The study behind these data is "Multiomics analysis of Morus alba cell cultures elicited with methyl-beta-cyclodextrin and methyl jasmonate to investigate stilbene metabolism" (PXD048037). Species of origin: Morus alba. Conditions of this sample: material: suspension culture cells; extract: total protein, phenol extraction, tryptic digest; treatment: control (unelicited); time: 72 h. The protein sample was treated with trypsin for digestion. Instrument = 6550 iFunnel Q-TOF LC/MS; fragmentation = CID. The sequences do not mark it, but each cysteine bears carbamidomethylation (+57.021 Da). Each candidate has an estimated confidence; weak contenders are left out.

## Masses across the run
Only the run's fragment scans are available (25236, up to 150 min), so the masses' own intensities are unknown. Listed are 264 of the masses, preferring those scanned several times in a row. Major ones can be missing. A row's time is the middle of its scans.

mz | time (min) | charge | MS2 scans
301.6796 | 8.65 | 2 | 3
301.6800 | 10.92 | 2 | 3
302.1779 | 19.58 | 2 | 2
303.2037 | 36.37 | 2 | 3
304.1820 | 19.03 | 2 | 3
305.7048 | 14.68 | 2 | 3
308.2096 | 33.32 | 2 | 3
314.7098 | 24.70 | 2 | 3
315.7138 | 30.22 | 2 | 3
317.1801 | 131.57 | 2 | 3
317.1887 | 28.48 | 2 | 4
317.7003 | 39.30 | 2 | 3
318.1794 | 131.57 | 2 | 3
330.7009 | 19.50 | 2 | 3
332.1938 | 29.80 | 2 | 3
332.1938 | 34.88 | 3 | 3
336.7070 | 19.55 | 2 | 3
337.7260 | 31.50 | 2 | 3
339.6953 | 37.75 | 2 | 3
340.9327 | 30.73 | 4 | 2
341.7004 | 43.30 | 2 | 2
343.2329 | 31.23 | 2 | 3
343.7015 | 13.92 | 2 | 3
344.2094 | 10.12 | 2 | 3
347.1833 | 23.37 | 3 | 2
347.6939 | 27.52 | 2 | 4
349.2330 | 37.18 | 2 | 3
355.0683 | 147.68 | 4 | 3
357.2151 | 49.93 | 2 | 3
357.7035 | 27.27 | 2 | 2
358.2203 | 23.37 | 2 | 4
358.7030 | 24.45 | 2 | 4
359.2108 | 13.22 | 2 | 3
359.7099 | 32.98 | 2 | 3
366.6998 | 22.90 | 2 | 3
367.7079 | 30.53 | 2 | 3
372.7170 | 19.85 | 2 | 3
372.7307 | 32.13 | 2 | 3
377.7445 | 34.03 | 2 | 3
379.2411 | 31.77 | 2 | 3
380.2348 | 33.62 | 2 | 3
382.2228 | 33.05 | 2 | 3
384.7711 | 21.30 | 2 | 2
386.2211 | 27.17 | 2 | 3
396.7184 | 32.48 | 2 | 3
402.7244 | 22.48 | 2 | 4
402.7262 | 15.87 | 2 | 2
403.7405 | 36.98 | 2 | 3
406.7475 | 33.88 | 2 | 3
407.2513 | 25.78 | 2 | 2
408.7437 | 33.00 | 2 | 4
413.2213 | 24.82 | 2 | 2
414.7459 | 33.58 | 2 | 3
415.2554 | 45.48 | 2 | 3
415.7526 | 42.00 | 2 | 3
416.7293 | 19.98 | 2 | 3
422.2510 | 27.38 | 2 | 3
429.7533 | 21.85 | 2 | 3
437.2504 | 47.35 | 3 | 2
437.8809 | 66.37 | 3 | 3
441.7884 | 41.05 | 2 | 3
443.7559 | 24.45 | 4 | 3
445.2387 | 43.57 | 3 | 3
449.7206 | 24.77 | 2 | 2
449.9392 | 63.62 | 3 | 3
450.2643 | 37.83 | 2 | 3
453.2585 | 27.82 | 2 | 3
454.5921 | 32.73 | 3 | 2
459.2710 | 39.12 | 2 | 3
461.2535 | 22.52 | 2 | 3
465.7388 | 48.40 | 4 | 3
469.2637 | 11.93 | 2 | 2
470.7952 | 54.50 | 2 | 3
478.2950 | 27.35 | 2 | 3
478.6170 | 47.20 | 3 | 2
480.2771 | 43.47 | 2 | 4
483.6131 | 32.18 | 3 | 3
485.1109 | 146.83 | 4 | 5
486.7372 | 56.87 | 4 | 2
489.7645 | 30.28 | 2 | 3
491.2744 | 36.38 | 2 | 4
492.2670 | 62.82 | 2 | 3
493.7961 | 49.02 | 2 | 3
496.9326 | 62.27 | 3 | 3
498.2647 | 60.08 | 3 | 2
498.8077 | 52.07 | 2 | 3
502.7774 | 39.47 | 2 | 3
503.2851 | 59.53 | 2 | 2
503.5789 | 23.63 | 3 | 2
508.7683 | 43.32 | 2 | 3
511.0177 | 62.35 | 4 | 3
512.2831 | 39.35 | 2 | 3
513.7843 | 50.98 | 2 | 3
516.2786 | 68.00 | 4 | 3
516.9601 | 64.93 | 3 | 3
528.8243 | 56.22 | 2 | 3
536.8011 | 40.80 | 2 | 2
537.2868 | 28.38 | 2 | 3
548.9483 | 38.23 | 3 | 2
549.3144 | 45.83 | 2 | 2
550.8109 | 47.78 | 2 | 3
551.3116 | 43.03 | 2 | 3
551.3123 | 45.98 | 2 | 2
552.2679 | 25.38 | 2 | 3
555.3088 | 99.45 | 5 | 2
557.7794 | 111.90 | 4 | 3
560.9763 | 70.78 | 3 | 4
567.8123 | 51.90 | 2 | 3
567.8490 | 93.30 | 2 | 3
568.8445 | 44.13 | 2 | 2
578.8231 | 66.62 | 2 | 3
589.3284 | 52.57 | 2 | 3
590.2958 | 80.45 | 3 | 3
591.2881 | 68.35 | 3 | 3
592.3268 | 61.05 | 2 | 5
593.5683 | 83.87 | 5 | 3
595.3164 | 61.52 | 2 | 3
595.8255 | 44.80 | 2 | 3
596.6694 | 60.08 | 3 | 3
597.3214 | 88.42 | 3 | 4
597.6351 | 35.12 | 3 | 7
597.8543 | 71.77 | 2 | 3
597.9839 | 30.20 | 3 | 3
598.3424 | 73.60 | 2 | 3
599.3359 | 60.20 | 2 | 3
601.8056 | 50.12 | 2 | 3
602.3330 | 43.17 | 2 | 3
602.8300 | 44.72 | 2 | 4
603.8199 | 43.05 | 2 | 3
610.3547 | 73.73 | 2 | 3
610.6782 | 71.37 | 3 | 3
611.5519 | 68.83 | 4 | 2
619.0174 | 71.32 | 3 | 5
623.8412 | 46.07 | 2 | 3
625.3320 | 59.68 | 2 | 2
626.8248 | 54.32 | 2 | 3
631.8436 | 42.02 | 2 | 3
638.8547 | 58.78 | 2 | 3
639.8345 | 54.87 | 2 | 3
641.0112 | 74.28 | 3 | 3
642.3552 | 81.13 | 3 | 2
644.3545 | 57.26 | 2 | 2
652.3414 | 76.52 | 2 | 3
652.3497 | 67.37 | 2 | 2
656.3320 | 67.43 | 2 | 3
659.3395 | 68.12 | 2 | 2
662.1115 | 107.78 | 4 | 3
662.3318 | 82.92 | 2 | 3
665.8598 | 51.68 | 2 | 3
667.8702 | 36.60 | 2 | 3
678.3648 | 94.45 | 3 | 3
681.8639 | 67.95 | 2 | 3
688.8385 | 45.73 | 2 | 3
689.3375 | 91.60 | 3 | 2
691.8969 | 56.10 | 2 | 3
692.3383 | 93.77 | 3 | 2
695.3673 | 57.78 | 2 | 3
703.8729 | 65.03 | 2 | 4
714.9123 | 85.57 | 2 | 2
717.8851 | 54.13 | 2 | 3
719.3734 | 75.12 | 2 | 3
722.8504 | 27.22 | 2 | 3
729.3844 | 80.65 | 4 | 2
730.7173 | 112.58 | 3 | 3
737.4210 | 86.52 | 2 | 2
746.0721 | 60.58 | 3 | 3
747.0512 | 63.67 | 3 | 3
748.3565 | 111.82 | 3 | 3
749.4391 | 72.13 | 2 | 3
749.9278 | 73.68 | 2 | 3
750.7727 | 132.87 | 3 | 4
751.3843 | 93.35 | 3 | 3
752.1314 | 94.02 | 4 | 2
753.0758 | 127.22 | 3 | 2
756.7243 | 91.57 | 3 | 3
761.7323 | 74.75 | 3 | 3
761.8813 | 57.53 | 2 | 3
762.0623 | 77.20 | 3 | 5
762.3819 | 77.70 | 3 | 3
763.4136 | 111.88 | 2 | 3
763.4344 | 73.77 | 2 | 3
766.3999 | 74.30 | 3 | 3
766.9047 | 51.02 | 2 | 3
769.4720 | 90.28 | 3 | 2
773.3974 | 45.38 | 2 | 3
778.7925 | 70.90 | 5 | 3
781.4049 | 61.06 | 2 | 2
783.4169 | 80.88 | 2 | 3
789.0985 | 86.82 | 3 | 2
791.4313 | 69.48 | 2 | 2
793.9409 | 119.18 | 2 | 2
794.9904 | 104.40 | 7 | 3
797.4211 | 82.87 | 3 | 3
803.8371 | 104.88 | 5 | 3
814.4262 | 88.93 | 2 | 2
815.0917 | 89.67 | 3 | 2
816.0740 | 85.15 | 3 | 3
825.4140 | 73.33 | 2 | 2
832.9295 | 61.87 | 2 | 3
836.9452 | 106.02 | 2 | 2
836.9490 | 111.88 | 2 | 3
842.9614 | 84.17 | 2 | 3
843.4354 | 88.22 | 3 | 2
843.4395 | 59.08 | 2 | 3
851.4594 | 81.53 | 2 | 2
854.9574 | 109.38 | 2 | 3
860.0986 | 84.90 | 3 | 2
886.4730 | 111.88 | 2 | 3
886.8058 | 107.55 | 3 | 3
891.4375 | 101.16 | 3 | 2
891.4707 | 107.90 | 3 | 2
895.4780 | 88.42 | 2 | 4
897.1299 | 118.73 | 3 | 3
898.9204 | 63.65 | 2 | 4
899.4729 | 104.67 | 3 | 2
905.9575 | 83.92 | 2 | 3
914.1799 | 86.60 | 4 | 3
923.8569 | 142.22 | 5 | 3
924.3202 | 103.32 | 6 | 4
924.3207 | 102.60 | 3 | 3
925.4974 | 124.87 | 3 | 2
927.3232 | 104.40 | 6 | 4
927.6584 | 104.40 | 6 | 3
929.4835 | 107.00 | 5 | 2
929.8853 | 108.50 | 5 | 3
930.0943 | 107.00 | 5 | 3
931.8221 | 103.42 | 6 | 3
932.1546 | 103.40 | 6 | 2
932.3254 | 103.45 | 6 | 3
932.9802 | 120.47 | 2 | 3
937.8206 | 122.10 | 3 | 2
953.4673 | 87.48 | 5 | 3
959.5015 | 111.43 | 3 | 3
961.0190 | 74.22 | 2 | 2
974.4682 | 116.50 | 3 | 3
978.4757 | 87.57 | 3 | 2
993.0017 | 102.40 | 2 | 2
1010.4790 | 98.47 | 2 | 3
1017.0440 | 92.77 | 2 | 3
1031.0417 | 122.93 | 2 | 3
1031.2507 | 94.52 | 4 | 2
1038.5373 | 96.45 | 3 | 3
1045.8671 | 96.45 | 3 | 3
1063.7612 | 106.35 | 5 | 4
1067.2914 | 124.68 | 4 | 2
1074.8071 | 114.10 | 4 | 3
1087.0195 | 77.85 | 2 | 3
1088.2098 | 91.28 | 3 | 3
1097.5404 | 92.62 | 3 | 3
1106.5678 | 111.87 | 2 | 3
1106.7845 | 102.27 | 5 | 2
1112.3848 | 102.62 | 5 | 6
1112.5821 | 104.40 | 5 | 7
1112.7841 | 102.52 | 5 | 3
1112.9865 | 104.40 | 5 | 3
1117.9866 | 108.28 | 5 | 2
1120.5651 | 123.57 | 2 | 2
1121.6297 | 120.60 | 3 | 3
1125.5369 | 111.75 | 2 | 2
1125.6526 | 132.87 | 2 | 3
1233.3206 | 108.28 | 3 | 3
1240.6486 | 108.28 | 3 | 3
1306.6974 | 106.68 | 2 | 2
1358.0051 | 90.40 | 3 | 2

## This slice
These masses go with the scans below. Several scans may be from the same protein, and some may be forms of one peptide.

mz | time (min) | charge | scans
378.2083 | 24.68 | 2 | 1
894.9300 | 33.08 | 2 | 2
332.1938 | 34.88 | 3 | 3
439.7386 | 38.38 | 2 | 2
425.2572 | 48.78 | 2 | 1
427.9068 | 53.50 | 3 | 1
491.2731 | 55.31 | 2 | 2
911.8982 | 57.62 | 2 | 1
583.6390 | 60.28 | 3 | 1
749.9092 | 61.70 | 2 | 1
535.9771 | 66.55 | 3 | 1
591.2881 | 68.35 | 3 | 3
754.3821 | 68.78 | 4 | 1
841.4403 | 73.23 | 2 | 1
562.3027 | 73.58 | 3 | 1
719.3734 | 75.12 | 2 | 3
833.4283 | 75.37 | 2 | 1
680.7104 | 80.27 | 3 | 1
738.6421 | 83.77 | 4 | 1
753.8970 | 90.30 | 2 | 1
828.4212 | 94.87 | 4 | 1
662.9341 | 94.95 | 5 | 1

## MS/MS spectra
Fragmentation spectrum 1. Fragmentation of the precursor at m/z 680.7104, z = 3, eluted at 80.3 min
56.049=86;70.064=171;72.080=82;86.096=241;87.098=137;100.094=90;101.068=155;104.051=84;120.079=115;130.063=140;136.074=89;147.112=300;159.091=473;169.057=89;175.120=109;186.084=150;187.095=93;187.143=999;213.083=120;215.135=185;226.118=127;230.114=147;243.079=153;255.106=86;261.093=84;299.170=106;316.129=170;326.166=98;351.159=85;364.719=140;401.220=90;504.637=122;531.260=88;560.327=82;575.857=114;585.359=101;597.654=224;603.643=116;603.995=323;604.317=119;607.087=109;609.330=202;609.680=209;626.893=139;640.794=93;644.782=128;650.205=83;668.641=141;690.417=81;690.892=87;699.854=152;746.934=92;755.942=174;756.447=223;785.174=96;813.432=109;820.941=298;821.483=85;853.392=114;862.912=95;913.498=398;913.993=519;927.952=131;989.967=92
Annotated peaks:
147.11: y1 +K
187.14: y3++ +LL
585.36: y5 +PD
575.86: y10++
690.42: y12++ +QT
755.94: y13++ +M
913.50: y15++ +WE
609.33: y15+++
401.22: b3 +TLW
746.93: y13-H2O++
70.06: imm. P
72.08: imm. V
86.10: imm. L/I
104.05: imm. M
159.09: imm. W
756.45: y13++ 13C
913.99: y15++ 13C
Top candidate: TLWEMQTPQVIKPDLLK (0.99)

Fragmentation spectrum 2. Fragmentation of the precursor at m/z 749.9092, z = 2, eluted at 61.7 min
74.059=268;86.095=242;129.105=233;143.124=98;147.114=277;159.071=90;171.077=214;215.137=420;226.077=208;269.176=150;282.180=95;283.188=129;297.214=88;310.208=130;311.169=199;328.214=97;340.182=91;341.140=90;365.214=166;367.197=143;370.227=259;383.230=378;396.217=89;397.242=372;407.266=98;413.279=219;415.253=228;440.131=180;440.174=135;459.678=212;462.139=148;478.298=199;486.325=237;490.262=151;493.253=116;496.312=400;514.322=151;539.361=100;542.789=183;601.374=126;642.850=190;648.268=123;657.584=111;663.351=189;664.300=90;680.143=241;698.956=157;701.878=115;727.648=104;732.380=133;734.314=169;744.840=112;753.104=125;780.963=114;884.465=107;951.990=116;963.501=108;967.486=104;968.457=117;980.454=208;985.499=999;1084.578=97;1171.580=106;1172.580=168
Annotated peaks:
147.11: y1 +K
985.50: y9
493.25: y9++
1084.58: y10 +V
542.79: y10++
1171.58: y11 +S
642.85: y12++ +I
215.14: b2 +IT
415.25: b4 +IS
514.32: b5 +V
129.11: y1-H2O
967.49: y9-H2O
968.46: y9-NH3
310.21: b3-H2O
397.24: b4-H2O
496.31: b5-H2O
86.10: imm. L/I
Top candidate: ITISVPNVDEGNLK (0.90)

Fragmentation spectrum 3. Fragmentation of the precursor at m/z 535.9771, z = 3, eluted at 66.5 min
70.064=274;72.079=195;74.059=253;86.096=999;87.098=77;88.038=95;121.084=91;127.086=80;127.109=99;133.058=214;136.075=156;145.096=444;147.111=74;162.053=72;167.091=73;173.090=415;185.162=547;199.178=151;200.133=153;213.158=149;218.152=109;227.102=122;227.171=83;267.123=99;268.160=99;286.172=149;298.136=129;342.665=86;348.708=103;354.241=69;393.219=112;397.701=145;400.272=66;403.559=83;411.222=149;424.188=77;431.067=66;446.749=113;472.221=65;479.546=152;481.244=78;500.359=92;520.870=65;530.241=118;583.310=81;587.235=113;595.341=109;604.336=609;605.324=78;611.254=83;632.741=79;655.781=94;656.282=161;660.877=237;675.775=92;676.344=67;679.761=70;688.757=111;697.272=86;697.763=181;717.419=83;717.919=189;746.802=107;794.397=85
Annotated peaks:
147.11: y1 +K
74.06: y1++
218.15: y2 +A
583.31: y5 +EHV
348.71: y6++ +L
604.34: y11++
660.88: y12++ +I
717.42: y13++ +I
173.09: b2 +TA
286.17: b3 +I
595.34: y11-H2O++
268.16: b3-H2O
145.10: a2
227.10: PE internal
298.14: PEA internal
411.22: IPEA internal
70.06: imm. P
72.08: imm. V
86.10: imm. L/I
87.10: imm. L/I 13C
Top candidate: TAIIPEAITLEHVAK (0.95)

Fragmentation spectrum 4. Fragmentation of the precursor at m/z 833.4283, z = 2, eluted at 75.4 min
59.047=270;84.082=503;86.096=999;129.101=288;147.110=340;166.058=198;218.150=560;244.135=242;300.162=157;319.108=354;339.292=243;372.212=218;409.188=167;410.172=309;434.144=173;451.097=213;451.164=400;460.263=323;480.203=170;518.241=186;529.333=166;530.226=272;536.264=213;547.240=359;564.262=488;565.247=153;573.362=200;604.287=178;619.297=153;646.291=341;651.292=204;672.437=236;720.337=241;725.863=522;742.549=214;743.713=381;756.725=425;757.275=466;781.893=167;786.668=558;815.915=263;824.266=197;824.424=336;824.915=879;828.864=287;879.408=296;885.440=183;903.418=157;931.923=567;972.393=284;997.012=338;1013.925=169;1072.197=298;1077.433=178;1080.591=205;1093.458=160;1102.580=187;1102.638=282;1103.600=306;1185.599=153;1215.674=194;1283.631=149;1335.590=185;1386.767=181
Annotated peaks:
147.11: y1 +K
218.15: y2 +A
573.36: y5 +IEI
672.44: y6 +V
1102.58: y10
1215.67: y11 +I
1386.77: y13 +GN
451.16: b4
564.26: b5 +I
651.29: b6 +S
879.41: b8 +LD
547.24: b10++ +DV
129.10: y1-H2O
885.44: y8-NH3
434.14: b4-NH3
824.42: parent-H2O++
824.92: parent-NH3++
84.08: imm. K-NH3
86.10: imm. L/I
Top candidate: (fo)-HNGNISLDDVIEIAK (0.90)

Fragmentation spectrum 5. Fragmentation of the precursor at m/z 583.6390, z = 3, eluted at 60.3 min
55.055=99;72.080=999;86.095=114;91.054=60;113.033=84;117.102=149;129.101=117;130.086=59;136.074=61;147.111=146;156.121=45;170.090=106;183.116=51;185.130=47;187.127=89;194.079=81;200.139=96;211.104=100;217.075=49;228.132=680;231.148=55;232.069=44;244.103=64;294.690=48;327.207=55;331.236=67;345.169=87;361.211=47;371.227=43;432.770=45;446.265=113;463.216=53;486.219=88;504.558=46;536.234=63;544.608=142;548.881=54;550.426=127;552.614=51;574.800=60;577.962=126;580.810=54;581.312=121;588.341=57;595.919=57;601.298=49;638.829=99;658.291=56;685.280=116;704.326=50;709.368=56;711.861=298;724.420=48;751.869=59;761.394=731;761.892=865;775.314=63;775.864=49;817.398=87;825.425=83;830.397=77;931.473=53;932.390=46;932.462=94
Annotated peaks:
147.11: y1 +K
331.24: y3 +LA
446.27: y4 +D
588.34: y6 +AA
931.47: y9 +DDL
580.81: y11++ +TK
711.86: y13++ +FD
761.39: y14++ +V
825.43: y15++ +Q
228.13: b2 +VQ
327.21: b3 +V
129.10: y1-H2O
130.09: y1-NH3
211.10: b2-NH3
200.14: a2
577.96: parent-NH3+++
185.13: LA internal
72.08: imm. V
86.10: imm. L/I
761.89: y14++ 13C
Top candidate: VQVFDTKDDLAADLAK (0.99)

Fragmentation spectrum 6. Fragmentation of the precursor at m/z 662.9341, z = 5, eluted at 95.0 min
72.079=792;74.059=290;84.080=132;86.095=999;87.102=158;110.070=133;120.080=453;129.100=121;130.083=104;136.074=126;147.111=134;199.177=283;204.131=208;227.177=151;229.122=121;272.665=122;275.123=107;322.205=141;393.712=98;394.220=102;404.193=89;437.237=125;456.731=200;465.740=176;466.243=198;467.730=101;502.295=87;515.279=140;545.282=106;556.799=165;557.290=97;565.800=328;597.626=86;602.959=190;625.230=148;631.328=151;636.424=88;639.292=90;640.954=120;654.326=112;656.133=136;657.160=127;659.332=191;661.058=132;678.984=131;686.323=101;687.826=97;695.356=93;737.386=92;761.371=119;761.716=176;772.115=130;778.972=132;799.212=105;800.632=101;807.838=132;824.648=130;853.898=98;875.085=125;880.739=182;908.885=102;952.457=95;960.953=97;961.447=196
Annotated peaks:
147.11: y1 +K
204.13: y2 +G
695.36: y12++
960.95: y17++
227.18: b2 +LI
393.71: b7++
437.24: b8++ +S
465.74: b9++ +G
515.28: b10++ +V
565.80: b11++ +T
952.46: y17-NH3++
456.73: b9-H2O++
556.80: b11-H2O++
199.18: a2
659.33: parent-H2O^5
275.12: HH internal
72.08: imm. V
74.06: imm. T
84.08: imm. K-NH3
86.10: imm. L/I
110.07: imm. H
120.08: imm. F
136.07: imm. Y
466.24: b9++ 13C
961.45: y17++ 13C
Top candidate: LIHHAVDSGVTFLDTSDLYGPFTNEILLGK with a potassium ion in place of a proton (+37.956 Da); the site is not settled (0.40)

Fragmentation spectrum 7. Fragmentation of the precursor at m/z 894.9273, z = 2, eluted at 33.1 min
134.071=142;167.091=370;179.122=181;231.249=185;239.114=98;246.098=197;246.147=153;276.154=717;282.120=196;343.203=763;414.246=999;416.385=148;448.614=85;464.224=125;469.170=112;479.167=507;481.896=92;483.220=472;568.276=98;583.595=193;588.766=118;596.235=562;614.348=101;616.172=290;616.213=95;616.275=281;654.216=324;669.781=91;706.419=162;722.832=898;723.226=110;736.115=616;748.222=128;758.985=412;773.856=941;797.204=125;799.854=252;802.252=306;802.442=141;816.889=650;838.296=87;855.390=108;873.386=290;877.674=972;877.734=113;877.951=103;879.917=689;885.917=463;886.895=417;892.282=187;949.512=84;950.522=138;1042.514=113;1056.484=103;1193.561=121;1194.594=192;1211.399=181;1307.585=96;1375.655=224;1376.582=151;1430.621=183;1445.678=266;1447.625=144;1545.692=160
Annotated peaks: -
Top candidate: unassigned

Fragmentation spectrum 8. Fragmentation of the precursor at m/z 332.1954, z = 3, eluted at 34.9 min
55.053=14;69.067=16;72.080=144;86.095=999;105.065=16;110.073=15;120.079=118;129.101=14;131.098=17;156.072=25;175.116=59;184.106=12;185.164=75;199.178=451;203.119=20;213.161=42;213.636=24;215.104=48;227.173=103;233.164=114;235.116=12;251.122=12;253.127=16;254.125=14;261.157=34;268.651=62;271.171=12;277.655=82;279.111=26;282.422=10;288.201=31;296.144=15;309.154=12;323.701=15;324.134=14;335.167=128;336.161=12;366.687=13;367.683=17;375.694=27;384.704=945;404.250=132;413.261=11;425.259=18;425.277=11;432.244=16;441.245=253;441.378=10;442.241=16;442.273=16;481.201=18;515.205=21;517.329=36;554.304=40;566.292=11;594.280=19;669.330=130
Annotated peaks:
175.12: y1 +R
288.20: y2 +L
425.26: y3 +H
554.30: y4 +E
277.66: y4++
669.33: y5 +D
335.17: y5++
384.70: y6++ +V
441.25: y7++ +I
227.17: b2 +LI
271.17: y2-NH3
268.65: y4-H2O++
375.69: y6-H2O++
432.24: y7-H2O++
199.18: a2
215.10: VD internal
481.20: VDEH internal
72.08: imm. V
86.10: imm. L/I
110.07: imm. H
Top candidate: LIVDEHLR (0.99)

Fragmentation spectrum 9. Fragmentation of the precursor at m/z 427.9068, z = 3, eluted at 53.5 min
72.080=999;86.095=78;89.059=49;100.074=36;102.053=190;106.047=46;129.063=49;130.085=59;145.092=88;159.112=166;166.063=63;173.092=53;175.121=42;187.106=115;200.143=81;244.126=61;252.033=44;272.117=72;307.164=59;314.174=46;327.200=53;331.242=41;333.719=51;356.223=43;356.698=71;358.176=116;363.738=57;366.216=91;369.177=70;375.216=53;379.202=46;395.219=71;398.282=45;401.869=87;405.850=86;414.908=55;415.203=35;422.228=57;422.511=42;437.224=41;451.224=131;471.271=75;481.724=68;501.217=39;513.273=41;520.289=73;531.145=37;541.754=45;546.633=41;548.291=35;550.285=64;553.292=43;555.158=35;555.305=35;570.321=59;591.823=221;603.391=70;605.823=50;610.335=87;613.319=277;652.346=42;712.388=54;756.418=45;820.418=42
Annotated peaks:
175.12: y1 +R
379.20: y3 +FG
613.32: y5 +PH
307.16: y5++
712.39: y6 +V
356.70: y6++
591.82: y11++
187.11: b2 +VS
244.13: b3 +G
570.32: b6 +VNI
553.29: b6-NH3
159.11: a2
422.23: parent-NH3+++
327.20: VNI internal
72.08: imm. V
86.10: imm. L/I
Top candidate: VSGVNIVPHFGR (0.99)

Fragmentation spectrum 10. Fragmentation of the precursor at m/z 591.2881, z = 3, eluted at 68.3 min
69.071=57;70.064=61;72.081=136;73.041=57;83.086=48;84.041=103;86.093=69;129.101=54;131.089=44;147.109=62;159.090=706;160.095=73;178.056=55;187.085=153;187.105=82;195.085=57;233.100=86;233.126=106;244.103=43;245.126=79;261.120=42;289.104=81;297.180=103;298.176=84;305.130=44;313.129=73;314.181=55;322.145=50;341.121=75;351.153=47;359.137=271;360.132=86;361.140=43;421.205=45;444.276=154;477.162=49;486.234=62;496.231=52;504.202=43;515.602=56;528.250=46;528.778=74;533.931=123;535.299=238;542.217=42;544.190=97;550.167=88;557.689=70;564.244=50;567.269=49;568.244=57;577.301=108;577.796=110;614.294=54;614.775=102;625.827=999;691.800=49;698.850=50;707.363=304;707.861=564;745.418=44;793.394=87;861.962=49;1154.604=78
Annotated peaks:
444.28: y4
528.78: y10++
577.30: y11++ +P
625.83: y12++ +P
707.36: y13++ +Y
359.14: b3 +DGW
129.10: y1-H2O
698.85: y13-NH3++
341.12: b3-H2O
245.13: FP internal
298.18: PSL internal
70.06: imm. P
72.08: imm. V
86.09: imm. L/I
159.09: imm. W
160.10: imm. W 13C
Top candidate: DGWYPPGHGDVFPSLK (0.90)

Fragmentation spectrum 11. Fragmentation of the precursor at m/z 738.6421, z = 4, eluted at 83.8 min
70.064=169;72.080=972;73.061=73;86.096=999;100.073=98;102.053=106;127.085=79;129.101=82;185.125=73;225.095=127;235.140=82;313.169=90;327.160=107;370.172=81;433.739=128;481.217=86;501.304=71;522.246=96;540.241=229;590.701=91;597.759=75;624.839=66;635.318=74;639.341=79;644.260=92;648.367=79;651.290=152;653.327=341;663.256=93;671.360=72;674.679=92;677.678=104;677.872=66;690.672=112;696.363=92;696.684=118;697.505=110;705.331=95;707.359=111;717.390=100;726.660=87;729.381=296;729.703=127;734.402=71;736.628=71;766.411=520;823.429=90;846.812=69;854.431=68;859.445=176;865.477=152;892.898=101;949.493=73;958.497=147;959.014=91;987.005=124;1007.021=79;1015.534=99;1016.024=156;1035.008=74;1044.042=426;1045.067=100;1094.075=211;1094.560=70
Annotated peaks:
501.30: y4
648.37: y5 +F
949.49: y8 +SVD
624.84: y11++ +GEI
958.50: y18++
639.34: y18+++
987.01: y19++ +G
1015.53: y20++ +G
1044.04: y21++ +G
696.36: y21+++
729.38: y22+++ +V
225.10: b2 +SH
540.24: b5 +DSI
653.33: b6 +L
766.41: b7 +I
865.48: b8 +V
129.10: y1-H2O
1007.02: y20-NH3++
635.32: b6-H2O
70.06: imm. P
72.08: imm. V
86.10: imm. L/I
Top candidate: SHDSILIVGGGPSGVE(me)LAGEISVDFPEKK (0.15) / SHDSILIVGGGPSGVELAGE(me)ISVDFPEKK (0.15)
The site of the modification is ambiguous.

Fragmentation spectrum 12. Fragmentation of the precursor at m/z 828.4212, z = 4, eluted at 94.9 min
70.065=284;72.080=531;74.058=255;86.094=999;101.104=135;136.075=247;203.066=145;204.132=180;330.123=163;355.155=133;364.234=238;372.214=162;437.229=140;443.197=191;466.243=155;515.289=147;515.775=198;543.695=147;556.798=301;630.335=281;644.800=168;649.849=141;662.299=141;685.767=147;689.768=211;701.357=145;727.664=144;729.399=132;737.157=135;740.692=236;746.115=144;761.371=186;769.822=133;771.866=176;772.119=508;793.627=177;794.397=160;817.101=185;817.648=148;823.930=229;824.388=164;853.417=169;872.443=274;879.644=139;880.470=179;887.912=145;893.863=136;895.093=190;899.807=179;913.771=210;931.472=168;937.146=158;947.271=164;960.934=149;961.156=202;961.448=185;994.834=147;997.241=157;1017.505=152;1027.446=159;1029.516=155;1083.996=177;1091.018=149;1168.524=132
Annotated peaks: -
Top candidate: no peptide assigned

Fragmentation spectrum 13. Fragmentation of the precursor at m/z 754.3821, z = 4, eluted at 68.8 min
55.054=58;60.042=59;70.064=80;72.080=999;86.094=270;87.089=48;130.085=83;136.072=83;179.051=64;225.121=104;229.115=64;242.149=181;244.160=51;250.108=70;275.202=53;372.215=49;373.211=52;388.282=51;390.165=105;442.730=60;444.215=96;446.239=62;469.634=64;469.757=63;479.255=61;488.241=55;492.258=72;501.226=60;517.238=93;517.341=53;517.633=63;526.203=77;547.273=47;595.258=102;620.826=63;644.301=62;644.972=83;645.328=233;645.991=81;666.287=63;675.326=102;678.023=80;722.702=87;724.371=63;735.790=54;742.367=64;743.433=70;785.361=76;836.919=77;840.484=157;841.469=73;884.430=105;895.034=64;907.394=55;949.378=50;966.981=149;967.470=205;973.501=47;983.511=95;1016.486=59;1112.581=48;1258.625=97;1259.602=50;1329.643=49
Annotated peaks:
275.20: y2 +KK
517.34: y4 +EI
743.43: y6 +PE
372.22: y6++
973.50: y8 +DD
1258.63: y11 +PTS
1329.64: y12 +A
836.92: y15++ +ETL
966.98: y17++ +PY
242.15: b2 +IQ
785.36: b7
884.43: b8 +V
983.51: b9 +V
130.09: y1-NH3
225.12: b2-NH3
390.17: PYE internal
70.06: imm. P
72.08: imm. V
86.09: imm. L/I
Top candidate: IQTPTDEVVVPYETLAPTSDDPEEIKK (0.90)

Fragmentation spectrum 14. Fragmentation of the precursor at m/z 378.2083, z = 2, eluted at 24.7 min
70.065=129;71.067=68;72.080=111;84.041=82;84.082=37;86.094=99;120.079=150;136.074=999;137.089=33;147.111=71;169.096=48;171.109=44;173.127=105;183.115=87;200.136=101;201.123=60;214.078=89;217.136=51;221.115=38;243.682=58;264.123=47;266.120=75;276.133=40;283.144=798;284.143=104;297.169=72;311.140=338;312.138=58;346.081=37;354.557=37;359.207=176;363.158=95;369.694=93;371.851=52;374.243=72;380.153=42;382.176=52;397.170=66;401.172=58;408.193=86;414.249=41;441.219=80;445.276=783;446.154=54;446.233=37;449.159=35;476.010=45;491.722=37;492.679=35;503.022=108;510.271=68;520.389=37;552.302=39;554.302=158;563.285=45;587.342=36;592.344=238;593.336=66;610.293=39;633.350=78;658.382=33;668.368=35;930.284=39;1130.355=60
Annotated peaks:
147.11: y1 +K
374.24: y4 +GVA
445.28: y5 +A
592.34: y6 +F
311.14: b2 +YF
382.18: b3 +A
201.12: y2-NH3
283.14: a2
369.69: parent-NH3++
276.13: FAG internal
72.08: imm. V
120.08: imm. F
136.07: imm. Y
Top candidate: YFAGVAK (0.85)

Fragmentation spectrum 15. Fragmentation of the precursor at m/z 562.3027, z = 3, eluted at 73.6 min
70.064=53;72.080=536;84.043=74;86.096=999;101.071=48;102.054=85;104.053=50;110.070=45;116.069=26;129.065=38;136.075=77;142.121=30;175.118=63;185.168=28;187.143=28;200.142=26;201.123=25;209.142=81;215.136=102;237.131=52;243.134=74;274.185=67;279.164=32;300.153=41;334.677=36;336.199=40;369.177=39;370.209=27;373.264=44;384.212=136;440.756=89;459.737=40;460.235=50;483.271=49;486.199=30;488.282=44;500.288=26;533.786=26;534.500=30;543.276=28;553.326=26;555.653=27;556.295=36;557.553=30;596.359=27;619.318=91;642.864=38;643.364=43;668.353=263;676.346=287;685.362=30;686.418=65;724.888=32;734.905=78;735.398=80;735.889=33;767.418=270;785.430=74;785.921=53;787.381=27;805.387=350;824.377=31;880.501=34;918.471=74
Annotated peaks:
175.12: y1 +R
274.19: y2 +V
488.28: y4 +DV
619.32: y5 +M
676.35: y6 +G
805.39: y7 +E
918.47: y8 +L
459.74: y8++
724.89: y13++
237.13: b2 +HV
336.20: b3 +V
483.27: b4 +F
668.35: b6 +GQ
334.68: b6++
767.42: b7 +V
384.21: b7++
880.50: b8 +L
440.76: b8++
533.79: b10++ +EG
787.38: y7-H2O
209.14: a2
556.30: parent-H2O+++
243.13: LE internal
300.15: LEG internal
72.08: imm. V
84.04: imm. E-H2O
86.10: imm. L/I
101.07: imm. Q
102.05: imm. E
104.05: imm. M
110.07: imm. H
Top candidate: HVVFGQVLEGMDVVR (0.99)

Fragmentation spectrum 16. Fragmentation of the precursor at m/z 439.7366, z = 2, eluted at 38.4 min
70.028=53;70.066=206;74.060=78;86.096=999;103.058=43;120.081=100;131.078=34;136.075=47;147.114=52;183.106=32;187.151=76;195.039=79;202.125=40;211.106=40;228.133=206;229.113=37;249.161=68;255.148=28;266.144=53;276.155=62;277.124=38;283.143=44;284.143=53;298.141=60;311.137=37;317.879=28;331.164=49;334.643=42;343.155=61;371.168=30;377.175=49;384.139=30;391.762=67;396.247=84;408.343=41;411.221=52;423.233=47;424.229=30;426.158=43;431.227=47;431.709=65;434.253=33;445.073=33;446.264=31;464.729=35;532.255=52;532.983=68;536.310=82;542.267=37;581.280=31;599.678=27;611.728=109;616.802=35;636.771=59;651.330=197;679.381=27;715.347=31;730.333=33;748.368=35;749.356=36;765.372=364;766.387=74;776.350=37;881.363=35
Annotated peaks:
147.11: y1 +K
276.16: y2 +E
536.31: y4 +FL
651.33: y5 +D
228.13: b2 +VQ
343.16: b3 +D
211.11: b2-NH3
431.23: parent-NH3++
86.10: imm. L/I
120.08: imm. F
Top candidate: VQDFLEK (0.85)

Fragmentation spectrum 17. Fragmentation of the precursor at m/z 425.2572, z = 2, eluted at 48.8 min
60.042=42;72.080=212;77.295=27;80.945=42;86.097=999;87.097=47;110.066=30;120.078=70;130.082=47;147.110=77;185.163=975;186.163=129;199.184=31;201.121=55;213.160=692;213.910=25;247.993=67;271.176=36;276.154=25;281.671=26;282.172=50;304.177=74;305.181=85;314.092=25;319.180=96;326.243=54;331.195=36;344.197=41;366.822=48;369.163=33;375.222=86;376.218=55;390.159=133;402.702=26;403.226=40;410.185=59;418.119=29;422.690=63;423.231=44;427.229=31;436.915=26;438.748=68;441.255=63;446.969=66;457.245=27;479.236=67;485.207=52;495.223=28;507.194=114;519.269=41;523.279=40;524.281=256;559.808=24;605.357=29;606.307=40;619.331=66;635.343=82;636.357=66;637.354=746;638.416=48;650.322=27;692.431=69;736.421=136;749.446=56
Annotated peaks:
276.15: y2 +EK
637.35: y5 +LTF
319.18: y5++
736.42: y6 +V
213.16: b2 +IV
326.24: b3 +L
185.16: a2
72.08: imm. V
86.10: imm. L/I
120.08: imm. F
Top candidate: IVLTFEK (0.90)

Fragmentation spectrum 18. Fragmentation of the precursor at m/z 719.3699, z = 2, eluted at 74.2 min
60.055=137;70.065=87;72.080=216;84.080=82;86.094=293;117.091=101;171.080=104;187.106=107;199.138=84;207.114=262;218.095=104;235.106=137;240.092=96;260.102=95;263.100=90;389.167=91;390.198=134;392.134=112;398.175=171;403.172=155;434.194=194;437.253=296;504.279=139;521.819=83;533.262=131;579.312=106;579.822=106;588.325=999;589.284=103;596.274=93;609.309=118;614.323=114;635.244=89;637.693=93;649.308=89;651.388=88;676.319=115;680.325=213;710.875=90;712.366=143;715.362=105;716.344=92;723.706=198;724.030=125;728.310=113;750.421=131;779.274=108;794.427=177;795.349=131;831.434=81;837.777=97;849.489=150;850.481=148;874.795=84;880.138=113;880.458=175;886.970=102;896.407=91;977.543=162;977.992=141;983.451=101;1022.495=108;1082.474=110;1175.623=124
Annotated peaks:
437.25: y3 +YVR
750.42: y6 +VDV
849.49: y7 +V
977.54: y8 +Q
1175.62: y10 +PT
588.33: y10++
263.10: b2 +FD
579.31: y10-H2O++
579.82: y10-NH3++
235.11: a2
70.07: imm. P
72.08: imm. V
Top candidate: FDPTQVVDVYVR (0.90)

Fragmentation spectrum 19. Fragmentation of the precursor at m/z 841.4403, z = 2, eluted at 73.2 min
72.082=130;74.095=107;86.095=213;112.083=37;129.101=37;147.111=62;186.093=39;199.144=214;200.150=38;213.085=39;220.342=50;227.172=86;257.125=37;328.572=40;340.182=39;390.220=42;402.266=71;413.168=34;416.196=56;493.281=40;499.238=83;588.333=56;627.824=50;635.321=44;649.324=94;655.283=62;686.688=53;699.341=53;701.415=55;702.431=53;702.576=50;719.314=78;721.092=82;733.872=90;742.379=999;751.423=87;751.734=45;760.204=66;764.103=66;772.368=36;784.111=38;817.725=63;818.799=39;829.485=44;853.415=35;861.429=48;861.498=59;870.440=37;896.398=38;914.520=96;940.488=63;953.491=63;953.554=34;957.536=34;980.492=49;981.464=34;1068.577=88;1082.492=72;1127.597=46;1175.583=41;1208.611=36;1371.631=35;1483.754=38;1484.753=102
Annotated peaks:
147.11: y1 +K
402.27: y4 +ALA
588.33: y6 +GE
701.42: y7 +L
829.49: y8 +Q
957.54: y9 +Q
1483.75: y13
742.38: y13++
199.14: b2 +VV
853.42: b7
981.46: b8 +Q
129.10: y1-H2O
1068.58: y10-NH3
627.82: y11-NH3++
733.87: y13-NH3++
213.09: PD internal
257.13: QQ internal
655.28: PDWQQ internal
72.08: imm. V
86.10: imm. L/I
Top candidate: VVPDWQQQLGEALAK (0.90)

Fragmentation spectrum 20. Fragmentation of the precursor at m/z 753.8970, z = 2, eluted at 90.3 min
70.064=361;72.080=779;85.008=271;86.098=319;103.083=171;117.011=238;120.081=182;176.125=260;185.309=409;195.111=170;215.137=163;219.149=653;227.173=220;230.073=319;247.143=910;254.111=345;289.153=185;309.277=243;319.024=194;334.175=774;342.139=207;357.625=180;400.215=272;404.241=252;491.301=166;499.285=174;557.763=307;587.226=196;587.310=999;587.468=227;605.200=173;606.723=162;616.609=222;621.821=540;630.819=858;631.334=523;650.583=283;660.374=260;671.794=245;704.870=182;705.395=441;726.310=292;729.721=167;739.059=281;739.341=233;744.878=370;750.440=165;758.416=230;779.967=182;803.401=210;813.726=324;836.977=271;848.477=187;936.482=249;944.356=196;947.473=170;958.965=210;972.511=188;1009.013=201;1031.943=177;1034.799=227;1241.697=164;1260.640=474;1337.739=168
Annotated peaks:
705.40: y7
587.31: y11++
1260.64: y12 +S
630.82: y12++
247.14: b2 +VF
334.18: b3 +S
621.82: y12-H2O++
219.15: a2
744.88: parent-H2O++
70.06: imm. P
72.08: imm. V
86.10: imm. L/I
120.08: imm. F
Top candidate: VFSPEEISAMVLGK (0.60)

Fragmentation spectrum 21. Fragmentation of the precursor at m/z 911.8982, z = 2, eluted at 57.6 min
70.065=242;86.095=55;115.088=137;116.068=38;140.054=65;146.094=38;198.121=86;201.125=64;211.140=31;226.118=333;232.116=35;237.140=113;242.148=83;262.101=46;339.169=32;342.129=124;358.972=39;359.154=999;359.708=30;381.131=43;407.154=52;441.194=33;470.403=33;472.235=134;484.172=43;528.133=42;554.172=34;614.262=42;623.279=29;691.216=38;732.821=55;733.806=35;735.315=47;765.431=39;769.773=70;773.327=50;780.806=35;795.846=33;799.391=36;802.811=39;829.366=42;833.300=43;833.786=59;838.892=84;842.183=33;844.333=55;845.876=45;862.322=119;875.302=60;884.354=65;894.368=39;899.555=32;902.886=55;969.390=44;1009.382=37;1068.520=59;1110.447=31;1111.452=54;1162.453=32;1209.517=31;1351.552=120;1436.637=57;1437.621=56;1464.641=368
Annotated peaks:
262.10: y2 +QD
359.15: y3 +P
472.24: y4 +I
894.37: y8
1110.45: y10 +TD
1209.52: y11 +V
1351.55: b12
1464.64: b13 +I
342.13: y3-NH3
201.13: a2
1436.64: a13
902.89: parent-H2O++
198.12: PQ-CO internal
226.12: PQ internal
242.15: LQ internal
70.07: imm. P
86.10: imm. L/I
Top candidate: DLQQEVTDGDVEIPQD and a sodium ion in place of a proton (+21.982 Da), position not fixed by the fragments (0.40)

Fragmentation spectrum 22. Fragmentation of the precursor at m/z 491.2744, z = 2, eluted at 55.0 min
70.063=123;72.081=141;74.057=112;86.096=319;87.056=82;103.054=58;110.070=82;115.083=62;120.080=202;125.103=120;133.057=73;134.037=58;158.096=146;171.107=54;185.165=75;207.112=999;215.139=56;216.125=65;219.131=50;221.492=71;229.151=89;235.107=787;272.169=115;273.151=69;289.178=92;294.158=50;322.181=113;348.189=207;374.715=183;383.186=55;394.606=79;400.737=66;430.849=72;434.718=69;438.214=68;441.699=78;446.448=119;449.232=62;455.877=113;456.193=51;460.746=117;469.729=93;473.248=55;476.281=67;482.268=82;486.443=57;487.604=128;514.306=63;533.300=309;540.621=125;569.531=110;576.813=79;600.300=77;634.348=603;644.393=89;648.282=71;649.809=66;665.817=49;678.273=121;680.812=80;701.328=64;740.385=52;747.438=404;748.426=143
Annotated peaks:
476.28: y4
533.30: y5 +G
634.35: y6 +T
747.44: y7 +L
235.11: b2 +SF
348.19: b3 +L
449.23: b4 +T
207.11: a2
482.27: parent-H2O++
215.14: LT internal
86.10: imm. L/I
120.08: imm. F
Top candidate: SFLTGLTSR (0.95)

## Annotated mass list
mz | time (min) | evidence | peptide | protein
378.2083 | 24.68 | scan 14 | YFAGVAK | NAD(P)H dehydrogenase (quinone) (W9S6S3)
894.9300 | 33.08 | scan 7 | unknown | -
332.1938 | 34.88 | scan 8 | LIVDEHLR | Apoptosis-inducing factor-A-like protein (W9QTD4)
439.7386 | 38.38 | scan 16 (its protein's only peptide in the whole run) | VQDFLEK | SMT (rests on one peptide)
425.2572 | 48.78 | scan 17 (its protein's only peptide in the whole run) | IVLTFEK | Retrovirus-related Pol polyprotein from transposon TNT 1-94 (W9RSS5) (rests on one peptide)
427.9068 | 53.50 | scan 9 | VSGVNIVPHFGR | NEDD8-activating enzyme E1 catalytic subunit (W9QV23)
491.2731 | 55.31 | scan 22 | SFLTGLTSR | Putative splicing factor 3A subunit 1 (W9SAG2)
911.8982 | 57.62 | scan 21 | DLQQEVTDGDVEIPQD with a sodium ion in place of a proton (+21.982 Da) (unlocalised) (only a guess) | 60S ribosomal protein L12 (W9R6G5), if the peptide is right
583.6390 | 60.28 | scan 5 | VQVFDTKDDLAADLAK | Probable 6-phosphogluconolactonase (W9QUG6)
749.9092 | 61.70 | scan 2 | ITISVPNVDEGNLK | Putative splicing factor 3A subunit 1 (W9SAG2)
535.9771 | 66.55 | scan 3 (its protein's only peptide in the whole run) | TAIIPEAITLEHVAK | SUN domain-containing protein (W9R9S3) (rests on one peptide)
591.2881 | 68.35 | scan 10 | DGWYPPGHGDVFPSLK | UTP--glucose-1-phosphate uridylyltransferase (W9S3E1)
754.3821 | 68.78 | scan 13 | IQTPTDEVVVPYETLAPTSDDPEEIKK | UTP--glucose-1-phosphate uridylyltransferase (W9S3E1)
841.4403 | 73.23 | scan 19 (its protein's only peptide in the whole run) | VVPDWQQQLGEALAK | HMA6 (rests on one peptide)
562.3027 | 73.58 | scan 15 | HVVFGQVLEGMDVVR | Peptidyl-prolyl cis-trans isomerase (W9QW97)
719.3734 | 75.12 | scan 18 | FDPTQVVDVYVR | 60S ribosomal protein L12 (W9R6G5)
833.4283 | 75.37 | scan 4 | (fo)-HNGNISLDDVIEIAK | 60S ribosomal protein L12 (W9R6G5)
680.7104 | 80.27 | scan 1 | TLWEMQTPQVIKPDLLK | MCT
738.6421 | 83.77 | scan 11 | SHDSILIVGGGPSGVE(me)LAGEISVDFPEKK (only a guess) | Apoptosis-inducing factor-A-like protein (W9QTD4), if the peptide is right
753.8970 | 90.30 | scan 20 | VFSPEEISAMVLGK (uncertain) | Luminal-binding protein 5 (W9S6W7), if the peptide is right
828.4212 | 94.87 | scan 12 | unknown | -
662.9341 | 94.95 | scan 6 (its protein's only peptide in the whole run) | LIHHAVDSGVTFLDTSDLYGPFTNEILLGK + a potassium ion in place of a proton (+37.956 Da) (site open) (only a guess) | NADP-dependent oxidoreductase domain-containing protein (W9RWA1), if the peptide is right (rests on one peptide)

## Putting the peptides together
- Scans 2 and 22: 2 peptides of Putative splicing factor 3A subunit 1 (L484_014978, W9SAG2, Morus notabilis). These scans cover residues 207-215 and 726-739 of its 972 residues.
- Scans 4 and 18: 2 peptides of 60S ribosomal protein L12 (L484_007651, W9R6G5, Morus notabilis). These scans cover residues 5-16 and 101-115 of its 166 residues. Scan 21 may belong here too.
- Scans 10 and 13: 2 peptides of UTP--glucose-1-phosphate uridylyltransferase (L484_007784, W9S3E1, Morus notabilis). These scans cover residues 57-83 and 193-208 of its 688 residues.